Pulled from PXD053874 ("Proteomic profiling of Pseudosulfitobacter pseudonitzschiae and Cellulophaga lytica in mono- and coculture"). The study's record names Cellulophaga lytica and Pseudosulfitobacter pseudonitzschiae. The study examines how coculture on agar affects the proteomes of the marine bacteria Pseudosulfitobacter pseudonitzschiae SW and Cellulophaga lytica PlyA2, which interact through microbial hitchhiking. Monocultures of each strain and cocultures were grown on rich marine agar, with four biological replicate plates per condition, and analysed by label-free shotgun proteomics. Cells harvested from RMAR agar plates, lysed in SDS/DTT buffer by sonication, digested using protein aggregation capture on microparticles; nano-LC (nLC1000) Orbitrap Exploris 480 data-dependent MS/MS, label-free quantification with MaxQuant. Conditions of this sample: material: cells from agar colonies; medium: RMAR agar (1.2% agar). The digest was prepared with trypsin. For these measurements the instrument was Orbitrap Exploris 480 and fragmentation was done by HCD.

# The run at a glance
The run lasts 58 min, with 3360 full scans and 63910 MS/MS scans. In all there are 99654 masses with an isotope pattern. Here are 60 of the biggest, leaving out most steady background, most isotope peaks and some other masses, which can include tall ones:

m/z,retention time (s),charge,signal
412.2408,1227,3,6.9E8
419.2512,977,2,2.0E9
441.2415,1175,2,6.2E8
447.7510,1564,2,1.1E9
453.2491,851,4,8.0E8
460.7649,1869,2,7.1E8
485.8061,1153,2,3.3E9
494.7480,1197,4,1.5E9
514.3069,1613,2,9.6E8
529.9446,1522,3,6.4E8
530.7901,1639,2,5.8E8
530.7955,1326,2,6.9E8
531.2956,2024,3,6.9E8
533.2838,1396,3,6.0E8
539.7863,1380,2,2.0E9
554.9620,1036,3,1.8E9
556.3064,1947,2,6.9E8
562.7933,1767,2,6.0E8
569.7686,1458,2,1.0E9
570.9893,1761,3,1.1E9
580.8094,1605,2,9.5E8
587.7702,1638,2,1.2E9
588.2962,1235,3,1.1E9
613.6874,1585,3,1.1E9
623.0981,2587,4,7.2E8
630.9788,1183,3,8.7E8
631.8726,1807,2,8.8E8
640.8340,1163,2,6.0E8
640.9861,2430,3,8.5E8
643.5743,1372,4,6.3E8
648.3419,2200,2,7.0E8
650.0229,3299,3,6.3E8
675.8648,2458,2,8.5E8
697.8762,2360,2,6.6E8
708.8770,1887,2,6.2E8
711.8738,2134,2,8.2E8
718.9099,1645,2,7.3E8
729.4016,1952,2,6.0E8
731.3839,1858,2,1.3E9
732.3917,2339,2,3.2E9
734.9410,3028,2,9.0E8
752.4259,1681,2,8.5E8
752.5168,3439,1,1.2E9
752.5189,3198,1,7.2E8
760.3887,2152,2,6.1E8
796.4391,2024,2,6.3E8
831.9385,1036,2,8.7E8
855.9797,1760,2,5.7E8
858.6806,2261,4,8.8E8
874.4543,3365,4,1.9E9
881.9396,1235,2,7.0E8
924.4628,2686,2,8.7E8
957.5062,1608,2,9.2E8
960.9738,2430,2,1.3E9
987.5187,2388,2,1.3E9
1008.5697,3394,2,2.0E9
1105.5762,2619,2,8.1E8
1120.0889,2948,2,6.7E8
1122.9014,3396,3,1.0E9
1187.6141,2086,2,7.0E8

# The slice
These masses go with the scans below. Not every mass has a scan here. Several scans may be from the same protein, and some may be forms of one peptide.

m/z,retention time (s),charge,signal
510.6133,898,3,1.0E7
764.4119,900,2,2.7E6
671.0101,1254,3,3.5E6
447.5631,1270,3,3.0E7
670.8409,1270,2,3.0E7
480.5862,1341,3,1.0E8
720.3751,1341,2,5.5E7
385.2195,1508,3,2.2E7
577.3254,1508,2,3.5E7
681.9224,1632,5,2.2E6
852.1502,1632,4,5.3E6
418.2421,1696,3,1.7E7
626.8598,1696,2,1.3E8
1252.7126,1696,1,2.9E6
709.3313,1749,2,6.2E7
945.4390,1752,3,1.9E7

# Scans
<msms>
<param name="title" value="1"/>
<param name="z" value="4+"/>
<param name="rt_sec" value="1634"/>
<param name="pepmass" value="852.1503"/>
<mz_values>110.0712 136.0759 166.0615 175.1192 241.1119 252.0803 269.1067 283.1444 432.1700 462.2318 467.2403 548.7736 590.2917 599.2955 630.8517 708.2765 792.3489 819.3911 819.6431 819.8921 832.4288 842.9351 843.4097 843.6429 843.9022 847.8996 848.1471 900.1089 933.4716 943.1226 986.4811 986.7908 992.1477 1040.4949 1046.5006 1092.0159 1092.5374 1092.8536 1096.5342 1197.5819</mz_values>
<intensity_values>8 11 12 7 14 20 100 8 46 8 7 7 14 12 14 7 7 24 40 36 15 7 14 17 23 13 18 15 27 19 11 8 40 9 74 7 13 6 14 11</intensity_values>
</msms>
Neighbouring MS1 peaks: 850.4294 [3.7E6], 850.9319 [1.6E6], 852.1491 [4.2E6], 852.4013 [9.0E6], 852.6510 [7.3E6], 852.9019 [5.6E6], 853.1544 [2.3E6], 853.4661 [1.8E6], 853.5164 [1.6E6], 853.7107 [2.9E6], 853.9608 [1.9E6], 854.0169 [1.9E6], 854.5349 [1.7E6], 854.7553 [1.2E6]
Matches: {"MHYFEGGNC[+71.0371]IGRFPIATNETYTNKQTGER": "90%"}
Source protein: Single-stranded DNA-binding protein (Celly_1026, F0RE93)
Peaks accounted for:
269.1067 b2
1046.5006 y27³⁺
432.1700 b3
992.1477 y26³⁺
819.6431 y28⁴⁺ iso1
819.8921 y28⁴⁺ iso2
933.4716 y8
819.3911 y28⁴⁺
943.1226 y25³⁺
848.1471 parent-NH3⁴⁺ iso1
832.4288 y7
900.1089 y24³⁺
590.2917 y5
241.1119 a2
1096.5342 y9
847.8996 parent-NH3⁴⁺
599.2955 y10²⁺
136.0759 Imm-Y
1197.5819 y10
1040.4949 b18²⁺
462.2318 y4
110.0712 Imm-H
792.3489 b13²⁺
548.7736 y9²⁺
708.2765 b5
175.1192 y1
467.2403 y8²⁺

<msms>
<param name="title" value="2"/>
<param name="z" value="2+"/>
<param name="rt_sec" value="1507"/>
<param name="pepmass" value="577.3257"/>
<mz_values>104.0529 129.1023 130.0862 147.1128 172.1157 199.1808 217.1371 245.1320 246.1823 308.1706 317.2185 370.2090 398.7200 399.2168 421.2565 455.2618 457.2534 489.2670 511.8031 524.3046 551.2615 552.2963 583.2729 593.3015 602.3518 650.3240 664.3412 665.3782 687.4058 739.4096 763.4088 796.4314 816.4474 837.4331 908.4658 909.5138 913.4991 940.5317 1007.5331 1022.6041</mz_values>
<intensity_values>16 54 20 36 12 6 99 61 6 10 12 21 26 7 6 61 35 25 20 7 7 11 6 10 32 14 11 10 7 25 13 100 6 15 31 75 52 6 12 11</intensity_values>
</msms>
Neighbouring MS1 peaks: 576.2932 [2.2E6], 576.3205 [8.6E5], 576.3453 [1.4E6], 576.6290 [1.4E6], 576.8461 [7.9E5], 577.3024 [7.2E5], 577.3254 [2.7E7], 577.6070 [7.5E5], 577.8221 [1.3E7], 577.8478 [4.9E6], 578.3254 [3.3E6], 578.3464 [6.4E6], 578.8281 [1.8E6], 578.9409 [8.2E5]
Matches: {"MLIGHLGDAVK": "99%"}
Source protein: Single-stranded DNA-binding protein (Celly_1026, F0RE93)
Peaks accounted for:
796.4314 y8
217.1371 a2
909.5138 y9
245.1320 b2
455.2618 y9²⁺
129.1023 y1-H2O
147.1128 y1
602.3518 y6
908.4658 b9
398.7200 y8²⁺
489.2670 y5
739.4096 y7
370.2090 y7²⁺
511.8031 y10²⁺
130.0862 y1-NH3
104.0529 Imm-M
837.4331 b8
317.2185 y3
1007.5331 b10
552.2963 b5
1022.6041 y10
308.1706 IGH internal
665.3782 b6
524.3046 a5
246.1823 y2
421.2565 LIGH internal

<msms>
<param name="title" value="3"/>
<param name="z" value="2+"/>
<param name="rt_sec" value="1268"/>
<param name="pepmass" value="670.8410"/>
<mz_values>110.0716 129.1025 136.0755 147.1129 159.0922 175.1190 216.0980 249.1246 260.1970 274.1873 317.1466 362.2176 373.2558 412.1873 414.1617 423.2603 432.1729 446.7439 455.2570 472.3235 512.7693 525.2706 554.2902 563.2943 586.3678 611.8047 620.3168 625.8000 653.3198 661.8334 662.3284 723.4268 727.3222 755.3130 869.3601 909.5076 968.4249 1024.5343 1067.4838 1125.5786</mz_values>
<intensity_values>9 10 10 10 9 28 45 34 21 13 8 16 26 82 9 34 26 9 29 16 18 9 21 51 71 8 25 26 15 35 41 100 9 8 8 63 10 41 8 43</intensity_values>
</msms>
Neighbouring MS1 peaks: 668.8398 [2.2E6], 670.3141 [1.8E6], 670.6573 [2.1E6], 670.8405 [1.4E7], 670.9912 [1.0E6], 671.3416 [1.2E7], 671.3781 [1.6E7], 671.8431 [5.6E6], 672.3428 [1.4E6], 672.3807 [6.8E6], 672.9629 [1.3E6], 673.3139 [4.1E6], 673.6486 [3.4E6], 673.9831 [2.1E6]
Matches: {"TNTDWHNVVVR": "99%"}
Source protein: Single-stranded DNA-binding protein (Celly_1026, F0RE93)
Peaks accounted for:
723.4268 y6
586.3678 y5
909.5076 y7
563.2943 y9²⁺
216.0980 b2
1125.5786 y9
662.3284 parent-NH3²⁺
1024.5343 y8
661.8334 parent-H2O²⁺
455.2570 y7²⁺
175.1190 y1
373.2558 y3
432.1729 b4
620.3168 y10²⁺
554.2902 y9-H2O²⁺
512.7693 y8²⁺
362.2176 y6²⁺
472.3235 y4
274.1873 y2
968.4249 b8
159.0922 Imm-W
110.0716 Imm-H
414.1617 b4-H2O
446.7439 y7-NH3²⁺
611.8047 y10-NH3²⁺
1067.4838 b9
869.3601 b7
755.3130 b6
317.1466 b3

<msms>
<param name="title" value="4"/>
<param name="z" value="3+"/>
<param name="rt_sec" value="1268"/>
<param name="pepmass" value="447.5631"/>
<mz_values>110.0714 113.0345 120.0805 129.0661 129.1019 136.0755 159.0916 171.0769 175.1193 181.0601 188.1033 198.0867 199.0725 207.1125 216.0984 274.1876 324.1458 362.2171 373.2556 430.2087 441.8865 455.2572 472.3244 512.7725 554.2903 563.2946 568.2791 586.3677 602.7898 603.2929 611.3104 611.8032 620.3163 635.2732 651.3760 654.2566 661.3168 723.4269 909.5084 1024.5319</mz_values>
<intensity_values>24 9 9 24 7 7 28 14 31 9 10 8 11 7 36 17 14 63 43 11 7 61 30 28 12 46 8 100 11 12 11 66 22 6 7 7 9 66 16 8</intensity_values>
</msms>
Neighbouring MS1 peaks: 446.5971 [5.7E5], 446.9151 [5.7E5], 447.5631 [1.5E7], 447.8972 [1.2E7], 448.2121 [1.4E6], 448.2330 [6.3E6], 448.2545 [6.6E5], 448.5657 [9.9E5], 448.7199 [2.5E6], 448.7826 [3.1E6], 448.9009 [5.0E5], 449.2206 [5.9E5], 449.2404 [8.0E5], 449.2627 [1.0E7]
Same neutral mass as scan 3, in a different charge state and at about the same time. The peaks in common include that scan's y6, y6²⁺, y7, y7²⁺, y8, y8²⁺, y9²⁺ and y10²⁺.
Matches: {"TNTDWHNVVVR": "99%"}
Source protein: Single-stranded DNA-binding protein (Celly_1026, F0RE93)
Peaks accounted for:
586.3677 y5
611.8032 y10-NH3²⁺
723.4269 y6
362.2171 y6²⁺
455.2572 y7²⁺
563.2946 y9²⁺
373.2556 y3
216.0984 b2
175.1193 y1
472.3244 y4
159.0916 Imm-W
512.7725 y8²⁺
110.0714 Imm-H
620.3163 y10²⁺
274.1876 y2
909.5084 y7
324.1458 WH internal
554.2903 y9-H2O²⁺
611.3104 y10-H2O²⁺
199.0725 b2-NH3
188.1033 a2
198.0867 b2-H2O
1024.5319 y8
441.8865 parent-NH3³⁺

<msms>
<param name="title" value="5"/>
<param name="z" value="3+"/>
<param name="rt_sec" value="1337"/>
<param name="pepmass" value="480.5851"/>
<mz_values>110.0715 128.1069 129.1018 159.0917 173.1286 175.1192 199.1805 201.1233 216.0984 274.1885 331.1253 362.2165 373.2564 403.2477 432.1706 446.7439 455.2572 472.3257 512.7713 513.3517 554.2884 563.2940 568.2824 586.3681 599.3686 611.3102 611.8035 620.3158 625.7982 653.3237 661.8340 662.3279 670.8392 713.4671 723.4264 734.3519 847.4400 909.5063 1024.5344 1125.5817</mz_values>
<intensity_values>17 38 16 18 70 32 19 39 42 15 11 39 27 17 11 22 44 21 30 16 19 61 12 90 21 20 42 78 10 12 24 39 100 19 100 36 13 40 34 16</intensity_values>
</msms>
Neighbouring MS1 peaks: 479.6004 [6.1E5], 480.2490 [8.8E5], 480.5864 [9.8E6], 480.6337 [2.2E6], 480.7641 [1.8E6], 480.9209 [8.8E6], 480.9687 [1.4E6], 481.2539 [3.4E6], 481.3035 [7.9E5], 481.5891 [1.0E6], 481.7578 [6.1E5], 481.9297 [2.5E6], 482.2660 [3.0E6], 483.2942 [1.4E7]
Against scan 4, the neutral mass is about 99.07 Da heavier. Shared peaks include that scan's y6, y6²⁺, y7, y7²⁺, y8, y8²⁺, y9²⁺ and y10²⁺.
Matches: {"VTNTDWHNVVVR": "99%"}
Source protein: Single-stranded DNA-binding protein (Celly_1026, F0RE93)
Peaks accounted for:
723.4264 y6
670.8392 y11²⁺
586.3681 y5
620.3158 y10²⁺
173.1286 a2
563.2940 y9²⁺
455.2572 y7²⁺
216.0984 TN internal
611.8035 y10-NH3²⁺
909.5063 y7
362.2165 y6²⁺
201.1233 b2
662.3279 y11-NH3²⁺
1024.5344 y8
175.1192 y1
512.7713 y8²⁺
373.2564 y3
661.8340 y11-H2O²⁺
446.7439 y7-NH3²⁺
472.3257 y4
611.3102 y10-H2O²⁺
554.2884 y9-H2O²⁺
159.0917 Imm-W
110.0715 Imm-H
1125.5817 y9
274.1885 y2
331.1253 NTD internal
432.1706 TNTD internal
Probable second peptide in the scan: VRFPVQTVIRPK, charge 3, m/z 480.63; its peaks: b3 403.2477, y4 513.3517, b5 599.3686, y6 713.4671

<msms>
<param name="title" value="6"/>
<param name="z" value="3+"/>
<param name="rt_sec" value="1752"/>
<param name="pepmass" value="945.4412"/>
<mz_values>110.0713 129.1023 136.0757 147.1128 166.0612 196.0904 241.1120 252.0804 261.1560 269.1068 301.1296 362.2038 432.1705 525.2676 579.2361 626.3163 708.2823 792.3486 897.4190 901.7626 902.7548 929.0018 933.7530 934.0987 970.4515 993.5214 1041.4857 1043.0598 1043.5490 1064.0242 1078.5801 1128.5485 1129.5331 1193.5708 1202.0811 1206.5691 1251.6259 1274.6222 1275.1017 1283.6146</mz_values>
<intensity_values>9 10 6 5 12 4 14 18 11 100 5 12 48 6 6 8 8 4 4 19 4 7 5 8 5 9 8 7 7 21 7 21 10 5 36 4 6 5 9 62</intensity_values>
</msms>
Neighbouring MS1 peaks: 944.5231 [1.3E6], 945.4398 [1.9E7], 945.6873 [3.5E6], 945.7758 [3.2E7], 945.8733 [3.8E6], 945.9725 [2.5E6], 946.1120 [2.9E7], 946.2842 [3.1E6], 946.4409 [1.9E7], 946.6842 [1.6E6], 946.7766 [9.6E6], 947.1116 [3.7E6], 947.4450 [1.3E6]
Against scan 1, the neutral mass is about 571.27 Da lighter. The peaks in common include that scan's b2, b3, b5 and b13²⁺. Shifted by that mass: scan 1's y7 to 261.1560 (y2 here), y8 to 362.2038 (y3 here), y9 to 525.2676 (y4 here), y10 to 626.3163 (y5 here).
Matches: {"MHYFEGGNC[+71.0371]IGRFPIATNETYTNK": "90%"}
Source protein: Single-stranded DNA-binding protein (Celly_1026, F0RE93)
Peaks accounted for:
269.1068 b2
1283.6146 y22²⁺
432.1705 b3
1202.0811 y21²⁺
1064.0242 y19²⁺
1128.5485 y20²⁺
901.7626 y23³⁺
241.1120 a2
362.2038 y3
261.1560 y2
129.1023 y1-H2O
110.0713 Imm-H
1275.1017 y22-NH3²⁺
708.2823 b5
626.3163 y5
1041.4857 y9
525.2676 y4
1251.6259 y11
136.0757 Imm-Y
579.2361 b4
301.1296 HY internal
1193.5708 y21-NH3²⁺
970.4515 y8
147.1128 y1
792.3486 b13²⁺
897.4190 b15²⁺

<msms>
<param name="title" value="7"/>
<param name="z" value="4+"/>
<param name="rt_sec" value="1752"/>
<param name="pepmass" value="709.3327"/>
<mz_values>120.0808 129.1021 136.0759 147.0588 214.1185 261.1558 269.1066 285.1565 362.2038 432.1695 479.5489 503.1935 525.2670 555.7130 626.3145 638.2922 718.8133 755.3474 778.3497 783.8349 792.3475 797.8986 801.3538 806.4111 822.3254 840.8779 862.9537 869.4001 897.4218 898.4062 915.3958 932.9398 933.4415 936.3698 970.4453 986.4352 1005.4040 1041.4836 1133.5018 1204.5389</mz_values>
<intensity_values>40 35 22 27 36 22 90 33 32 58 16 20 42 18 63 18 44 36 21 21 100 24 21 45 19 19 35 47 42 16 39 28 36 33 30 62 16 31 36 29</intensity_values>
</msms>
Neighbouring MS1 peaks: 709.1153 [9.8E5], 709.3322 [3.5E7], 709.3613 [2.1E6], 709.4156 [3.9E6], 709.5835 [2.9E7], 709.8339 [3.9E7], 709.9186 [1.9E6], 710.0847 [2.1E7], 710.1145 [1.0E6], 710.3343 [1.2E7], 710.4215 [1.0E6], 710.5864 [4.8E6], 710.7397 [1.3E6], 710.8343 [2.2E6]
The same neutral mass as scan 6, in a different charge state and at about the same time. The peaks in common include that scan's b13²⁺, b15²⁺, y2, y3, y4, y5, y8 and y9.
Matches: {"MHYFEGGNC[+71.0371]IGRFPIATNETYTNK": "90%"}
Source protein: Single-stranded DNA-binding protein (Celly_1026, F0RE93)
Peaks accounted for:
792.3475 b13²⁺
269.1066 b2
626.3145 y5
432.1695 b3
869.4001 y7
806.4111 y14²⁺
718.8133 b12²⁺
525.2670 y4
897.4218 b15²⁺
120.0808 Imm-F
933.4415 b16²⁺ iso1
129.1021 y1-H2O
862.9537 y15²⁺
936.3698 b8
362.2038 y3
1041.4836 y9
970.4453 y8
932.9398 b16²⁺
797.8986 y14-NH3²⁺
261.1558 y2
136.0759 Imm-Y
783.8349 b13-NH3²⁺
822.3254 b7
840.8779 b14²⁺
555.7130 b9²⁺
479.5489 b12³⁺
Probable second peptide in the scan: VNAFANYNFSDR, charge 2, m/z 709.33; its peaks: b2 214.1185, b3 285.1565, y5 638.2922, y6 801.3538, y7 915.3958, y8 986.4352, y9 1133.5018, y10 1204.5389

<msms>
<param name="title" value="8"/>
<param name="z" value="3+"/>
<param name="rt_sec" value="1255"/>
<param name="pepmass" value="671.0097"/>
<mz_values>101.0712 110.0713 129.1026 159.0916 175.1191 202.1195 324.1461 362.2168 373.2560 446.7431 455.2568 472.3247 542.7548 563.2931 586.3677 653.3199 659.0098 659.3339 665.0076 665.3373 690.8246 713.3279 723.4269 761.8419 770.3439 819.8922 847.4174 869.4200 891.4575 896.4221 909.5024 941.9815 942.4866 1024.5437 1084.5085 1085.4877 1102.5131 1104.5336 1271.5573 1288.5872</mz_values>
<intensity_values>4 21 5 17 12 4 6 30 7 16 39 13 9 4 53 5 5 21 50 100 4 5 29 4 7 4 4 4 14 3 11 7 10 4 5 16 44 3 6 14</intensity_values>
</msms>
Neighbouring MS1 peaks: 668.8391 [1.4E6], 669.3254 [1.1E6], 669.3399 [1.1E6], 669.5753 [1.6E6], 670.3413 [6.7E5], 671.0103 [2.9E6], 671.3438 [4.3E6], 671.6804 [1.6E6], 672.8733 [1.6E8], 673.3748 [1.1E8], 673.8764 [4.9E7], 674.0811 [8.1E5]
Relative to scan 5, this peptide measures about 571.27 Da heavier. Recurring here: that scan's y3, y4, y5, y6, y6²⁺, y7, y7²⁺ and y9²⁺.
Matches: {"QTGERVTNTDWHNVVVR": "99%"}
Source protein: Single-stranded DNA-binding protein (Celly_1026, F0RE93)
Peaks accounted for:
665.3373 parent-NH3³⁺
586.3677 y5
665.0076 parent-H2O³⁺
1102.5131 b10
455.2568 y7²⁺
362.2168 y6²⁺
723.4269 y6
110.0713 Imm-H
159.0916 Imm-W
1085.4877 b10-NH3
446.7431 y7-NH3²⁺
891.4575 y15²⁺
1288.5872 b11
472.3247 y4
175.1191 y1
909.5024 y7
942.4866 y16²⁺ iso1
542.7548 b10-H2O²⁺
941.9815 y16²⁺
373.2560 y3
770.3439 b13²⁺
324.1461 WH internal
1271.5573 b11-NH3
713.3279 b12²⁺
1084.5085 b10-H2O
761.8419 b13-NH3²⁺
869.4200 b15²⁺
101.0712 a1
819.8922 b14²⁺
202.1195 a2
563.2931 y9²⁺

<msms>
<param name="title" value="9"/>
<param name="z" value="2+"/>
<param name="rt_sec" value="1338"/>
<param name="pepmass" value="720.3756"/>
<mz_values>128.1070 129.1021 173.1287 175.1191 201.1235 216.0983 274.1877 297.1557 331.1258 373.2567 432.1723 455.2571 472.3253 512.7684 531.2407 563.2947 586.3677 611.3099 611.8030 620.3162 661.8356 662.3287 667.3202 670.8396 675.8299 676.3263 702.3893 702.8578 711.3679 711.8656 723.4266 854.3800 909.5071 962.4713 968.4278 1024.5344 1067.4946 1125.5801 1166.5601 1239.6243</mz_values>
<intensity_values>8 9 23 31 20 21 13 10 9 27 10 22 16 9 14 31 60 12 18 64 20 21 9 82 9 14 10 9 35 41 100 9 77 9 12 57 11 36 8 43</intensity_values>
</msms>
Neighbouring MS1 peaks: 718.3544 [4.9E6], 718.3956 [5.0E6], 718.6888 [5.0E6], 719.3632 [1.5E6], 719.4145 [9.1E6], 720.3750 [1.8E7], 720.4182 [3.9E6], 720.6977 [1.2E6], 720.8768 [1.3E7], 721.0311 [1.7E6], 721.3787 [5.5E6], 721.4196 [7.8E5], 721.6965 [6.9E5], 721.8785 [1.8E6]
The same neutral mass as scan 5, in a different charge state and at about the same time. Recurring here: scan 5's y7, y7²⁺, y8, y8²⁺, y9, y9²⁺, y10²⁺ and y11²⁺.
Matches: {"VTNTDWHNVVVR": "99%"}
Source protein: Single-stranded DNA-binding protein (Celly_1026, F0RE93)
Peaks accounted for:
723.4266 y6
670.8396 y11²⁺
909.5071 y7
620.3162 y10²⁺
586.3677 y5
1024.5344 y8
1239.6243 y10
711.8656 parent-NH3²⁺
1125.5801 y9
711.3679 parent-H2O²⁺
563.2947 y9²⁺
175.1191 y1
373.2567 y3
173.1287 a2
455.2571 y7²⁺
216.0983 TN internal
662.3287 y11-NH3²⁺
661.8356 y11-H2O²⁺
201.1235 b2
611.8030 y10-NH3²⁺
472.3253 y4
531.2407 b5
274.1877 y2
611.3099 y10-H2O²⁺
968.4278 b8
1067.4946 b9
297.1557 b3-H2O
432.1723 TNTD internal
512.7684 y8²⁺
854.3800 b7
331.1258 NTD internal
1166.5601 b10

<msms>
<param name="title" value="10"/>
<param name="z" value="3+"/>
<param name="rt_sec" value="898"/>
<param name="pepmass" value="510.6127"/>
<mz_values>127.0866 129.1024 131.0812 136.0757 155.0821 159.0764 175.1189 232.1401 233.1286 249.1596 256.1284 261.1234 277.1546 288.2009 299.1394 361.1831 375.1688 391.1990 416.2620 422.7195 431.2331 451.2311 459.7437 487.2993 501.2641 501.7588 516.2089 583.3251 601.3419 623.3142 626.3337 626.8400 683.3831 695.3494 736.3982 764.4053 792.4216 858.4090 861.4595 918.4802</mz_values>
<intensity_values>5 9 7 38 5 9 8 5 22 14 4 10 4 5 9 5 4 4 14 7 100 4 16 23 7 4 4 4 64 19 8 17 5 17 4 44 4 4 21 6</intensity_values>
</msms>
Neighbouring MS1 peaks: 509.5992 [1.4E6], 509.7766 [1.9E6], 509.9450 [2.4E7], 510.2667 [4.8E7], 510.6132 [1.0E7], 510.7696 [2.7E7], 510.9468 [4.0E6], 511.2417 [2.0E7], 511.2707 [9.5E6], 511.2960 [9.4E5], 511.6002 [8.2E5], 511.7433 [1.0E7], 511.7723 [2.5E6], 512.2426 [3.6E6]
Matches: {"YLSKGDKIYVEGR with an M+2 precursor": "85%"}
Source protein: Single-stranded DNA-binding protein (Celly_1026, F0RE93)
Peaks accounted for:
136.0757 Imm-Y
623.3142 y5
626.8400 y11²⁺ iso1
249.1596 a2
175.1189 y1
626.3337 y11²⁺
361.1831 y3
232.1401 y2
792.4216 b7
736.3982 y6
277.1546 b2

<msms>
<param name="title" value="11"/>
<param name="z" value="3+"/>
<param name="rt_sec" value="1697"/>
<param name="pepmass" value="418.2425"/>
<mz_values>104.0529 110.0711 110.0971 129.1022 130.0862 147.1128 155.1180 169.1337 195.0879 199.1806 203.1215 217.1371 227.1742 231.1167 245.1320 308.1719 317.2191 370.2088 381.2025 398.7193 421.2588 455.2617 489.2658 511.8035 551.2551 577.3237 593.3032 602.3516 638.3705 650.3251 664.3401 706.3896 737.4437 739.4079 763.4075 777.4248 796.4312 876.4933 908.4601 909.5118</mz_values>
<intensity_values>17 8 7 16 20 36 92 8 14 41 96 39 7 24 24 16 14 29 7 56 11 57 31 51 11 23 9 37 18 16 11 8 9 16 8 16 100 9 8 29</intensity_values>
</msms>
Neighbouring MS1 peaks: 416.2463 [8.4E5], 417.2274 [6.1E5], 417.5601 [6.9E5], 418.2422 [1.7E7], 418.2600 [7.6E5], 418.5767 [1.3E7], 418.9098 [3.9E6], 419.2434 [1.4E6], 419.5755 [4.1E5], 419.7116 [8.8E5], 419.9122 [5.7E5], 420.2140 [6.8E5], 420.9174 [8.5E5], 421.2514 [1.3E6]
Relative to scan 2, the neutral mass is about 99.07 Da heavier. Shared peaks include scan 2's y6, y7, y7²⁺, y8, y8²⁺, y9, y9²⁺ and y10²⁺.
Matches: {"VMLIGHLGDAVK": "99%"}
Source protein: Single-stranded DNA-binding protein (Celly_1026, F0RE93)
Peaks accounted for:
796.4312 y8
203.1215 a2
455.2617 y9²⁺
398.7193 y8²⁺
511.8035 y10²⁺
199.1806 LI-CO internal
217.1371 ML-CO internal
602.3516 y6
147.1128 y1
489.2658 y5
370.2088 y7²⁺
909.5118 y9
231.1167 b2
245.1320 ML internal
577.3237 y11²⁺
130.0862 y1-NH3
104.0529 Imm-M
129.1022 y1-H2O
739.4079 y7
308.1719 IGH internal
317.2191 y3
195.0879 GH internal
421.2588 LIGH internal
110.0711 Imm-H
227.1742 LI internal

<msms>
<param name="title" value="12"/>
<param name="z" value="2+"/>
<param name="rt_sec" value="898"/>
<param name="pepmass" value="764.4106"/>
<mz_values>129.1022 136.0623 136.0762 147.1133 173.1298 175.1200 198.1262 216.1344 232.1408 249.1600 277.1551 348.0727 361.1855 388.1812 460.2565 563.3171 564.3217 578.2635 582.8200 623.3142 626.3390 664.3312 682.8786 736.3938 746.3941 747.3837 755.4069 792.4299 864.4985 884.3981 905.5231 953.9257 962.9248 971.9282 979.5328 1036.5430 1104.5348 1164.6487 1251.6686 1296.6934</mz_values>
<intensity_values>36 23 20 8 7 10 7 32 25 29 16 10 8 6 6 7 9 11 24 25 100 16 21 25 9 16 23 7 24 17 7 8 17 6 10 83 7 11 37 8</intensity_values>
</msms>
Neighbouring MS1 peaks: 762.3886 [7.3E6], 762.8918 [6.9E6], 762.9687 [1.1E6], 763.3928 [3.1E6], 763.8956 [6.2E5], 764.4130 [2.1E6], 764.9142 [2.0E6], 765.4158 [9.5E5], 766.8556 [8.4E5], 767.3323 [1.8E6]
Matches: {"YLSKGDKIYVEGR": "99%"}
Source protein: Single-stranded DNA-binding protein (Celly_1026, F0RE93)
Peaks accounted for:
626.3390 y11²⁺
1036.5430 y9
1251.6686 y11
216.1344 SK internal
249.1600 a2
623.3142 y5
232.1408 y2
736.3938 y6
864.4985 y7
582.8200 y10²⁺
755.4069 parent-H2O²⁺
682.8786 y12²⁺
136.0762 Imm-Y
277.1551 b2
664.3312 b6
1164.6487 y10
979.5328 y8
175.1200 y1
1296.6934 b11
361.1855 y3
198.1262 SK-H2O internal
792.4299 b7
905.5231 b8
460.2565 y4
388.1812 SKGD internal

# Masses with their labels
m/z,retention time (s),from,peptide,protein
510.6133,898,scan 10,YLSKGDKIYVEGR with an M+2 precursor,Single-stranded DNA-binding protein (F0RE93)
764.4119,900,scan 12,YLSKGDKIYVEGR,Single-stranded DNA-binding protein (F0RE93)
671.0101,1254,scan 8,QTGERVTNTDWHNVVVR,Single-stranded DNA-binding protein (F0RE93)
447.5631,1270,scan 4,TNTDWHNVVVR,Single-stranded DNA-binding protein (F0RE93)
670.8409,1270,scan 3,TNTDWHNVVVR,Single-stranded DNA-binding protein (F0RE93)
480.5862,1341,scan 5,VTNTDWHNVVVR,Single-stranded DNA-binding protein (F0RE93)
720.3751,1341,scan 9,VTNTDWHNVVVR,Single-stranded DNA-binding protein (F0RE93)
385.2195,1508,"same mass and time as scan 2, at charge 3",MLIGHLGDAVK,Single-stranded DNA-binding protein (F0RE93)
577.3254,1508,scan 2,MLIGHLGDAVK,Single-stranded DNA-binding protein (F0RE93)
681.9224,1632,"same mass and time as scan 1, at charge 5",MHYFEGGNC[+71.0371]IGRFPIATNETYTNKQTGER,Single-stranded DNA-binding protein (F0RE93)
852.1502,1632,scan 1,MHYFEGGNC[+71.0371]IGRFPIATNETYTNKQTGER,Single-stranded DNA-binding protein (F0RE93)
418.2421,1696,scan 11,VMLIGHLGDAVK,Single-stranded DNA-binding protein (F0RE93)
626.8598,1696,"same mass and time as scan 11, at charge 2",VMLIGHLGDAVK,Single-stranded DNA-binding protein (F0RE93)
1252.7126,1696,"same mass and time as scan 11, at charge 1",VMLIGHLGDAVK,Single-stranded DNA-binding protein (F0RE93)
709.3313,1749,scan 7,MHYFEGGNC[+71.0371]IGRFPIATNETYTNK,Single-stranded DNA-binding protein (F0RE93)
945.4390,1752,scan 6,MHYFEGGNC[+71.0371]IGRFPIATNETYTNK,Single-stranded DNA-binding protein (F0RE93)

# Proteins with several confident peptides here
- Scans 1, 2, 3, 4, 5, 6, 7, 8, 9, 10, 11 and 12: 8 peptides of Single-stranded DNA-binding protein (Celly_1026, F0RE93). These scans cover residues 8-60 and 70-82 of its 162 residues.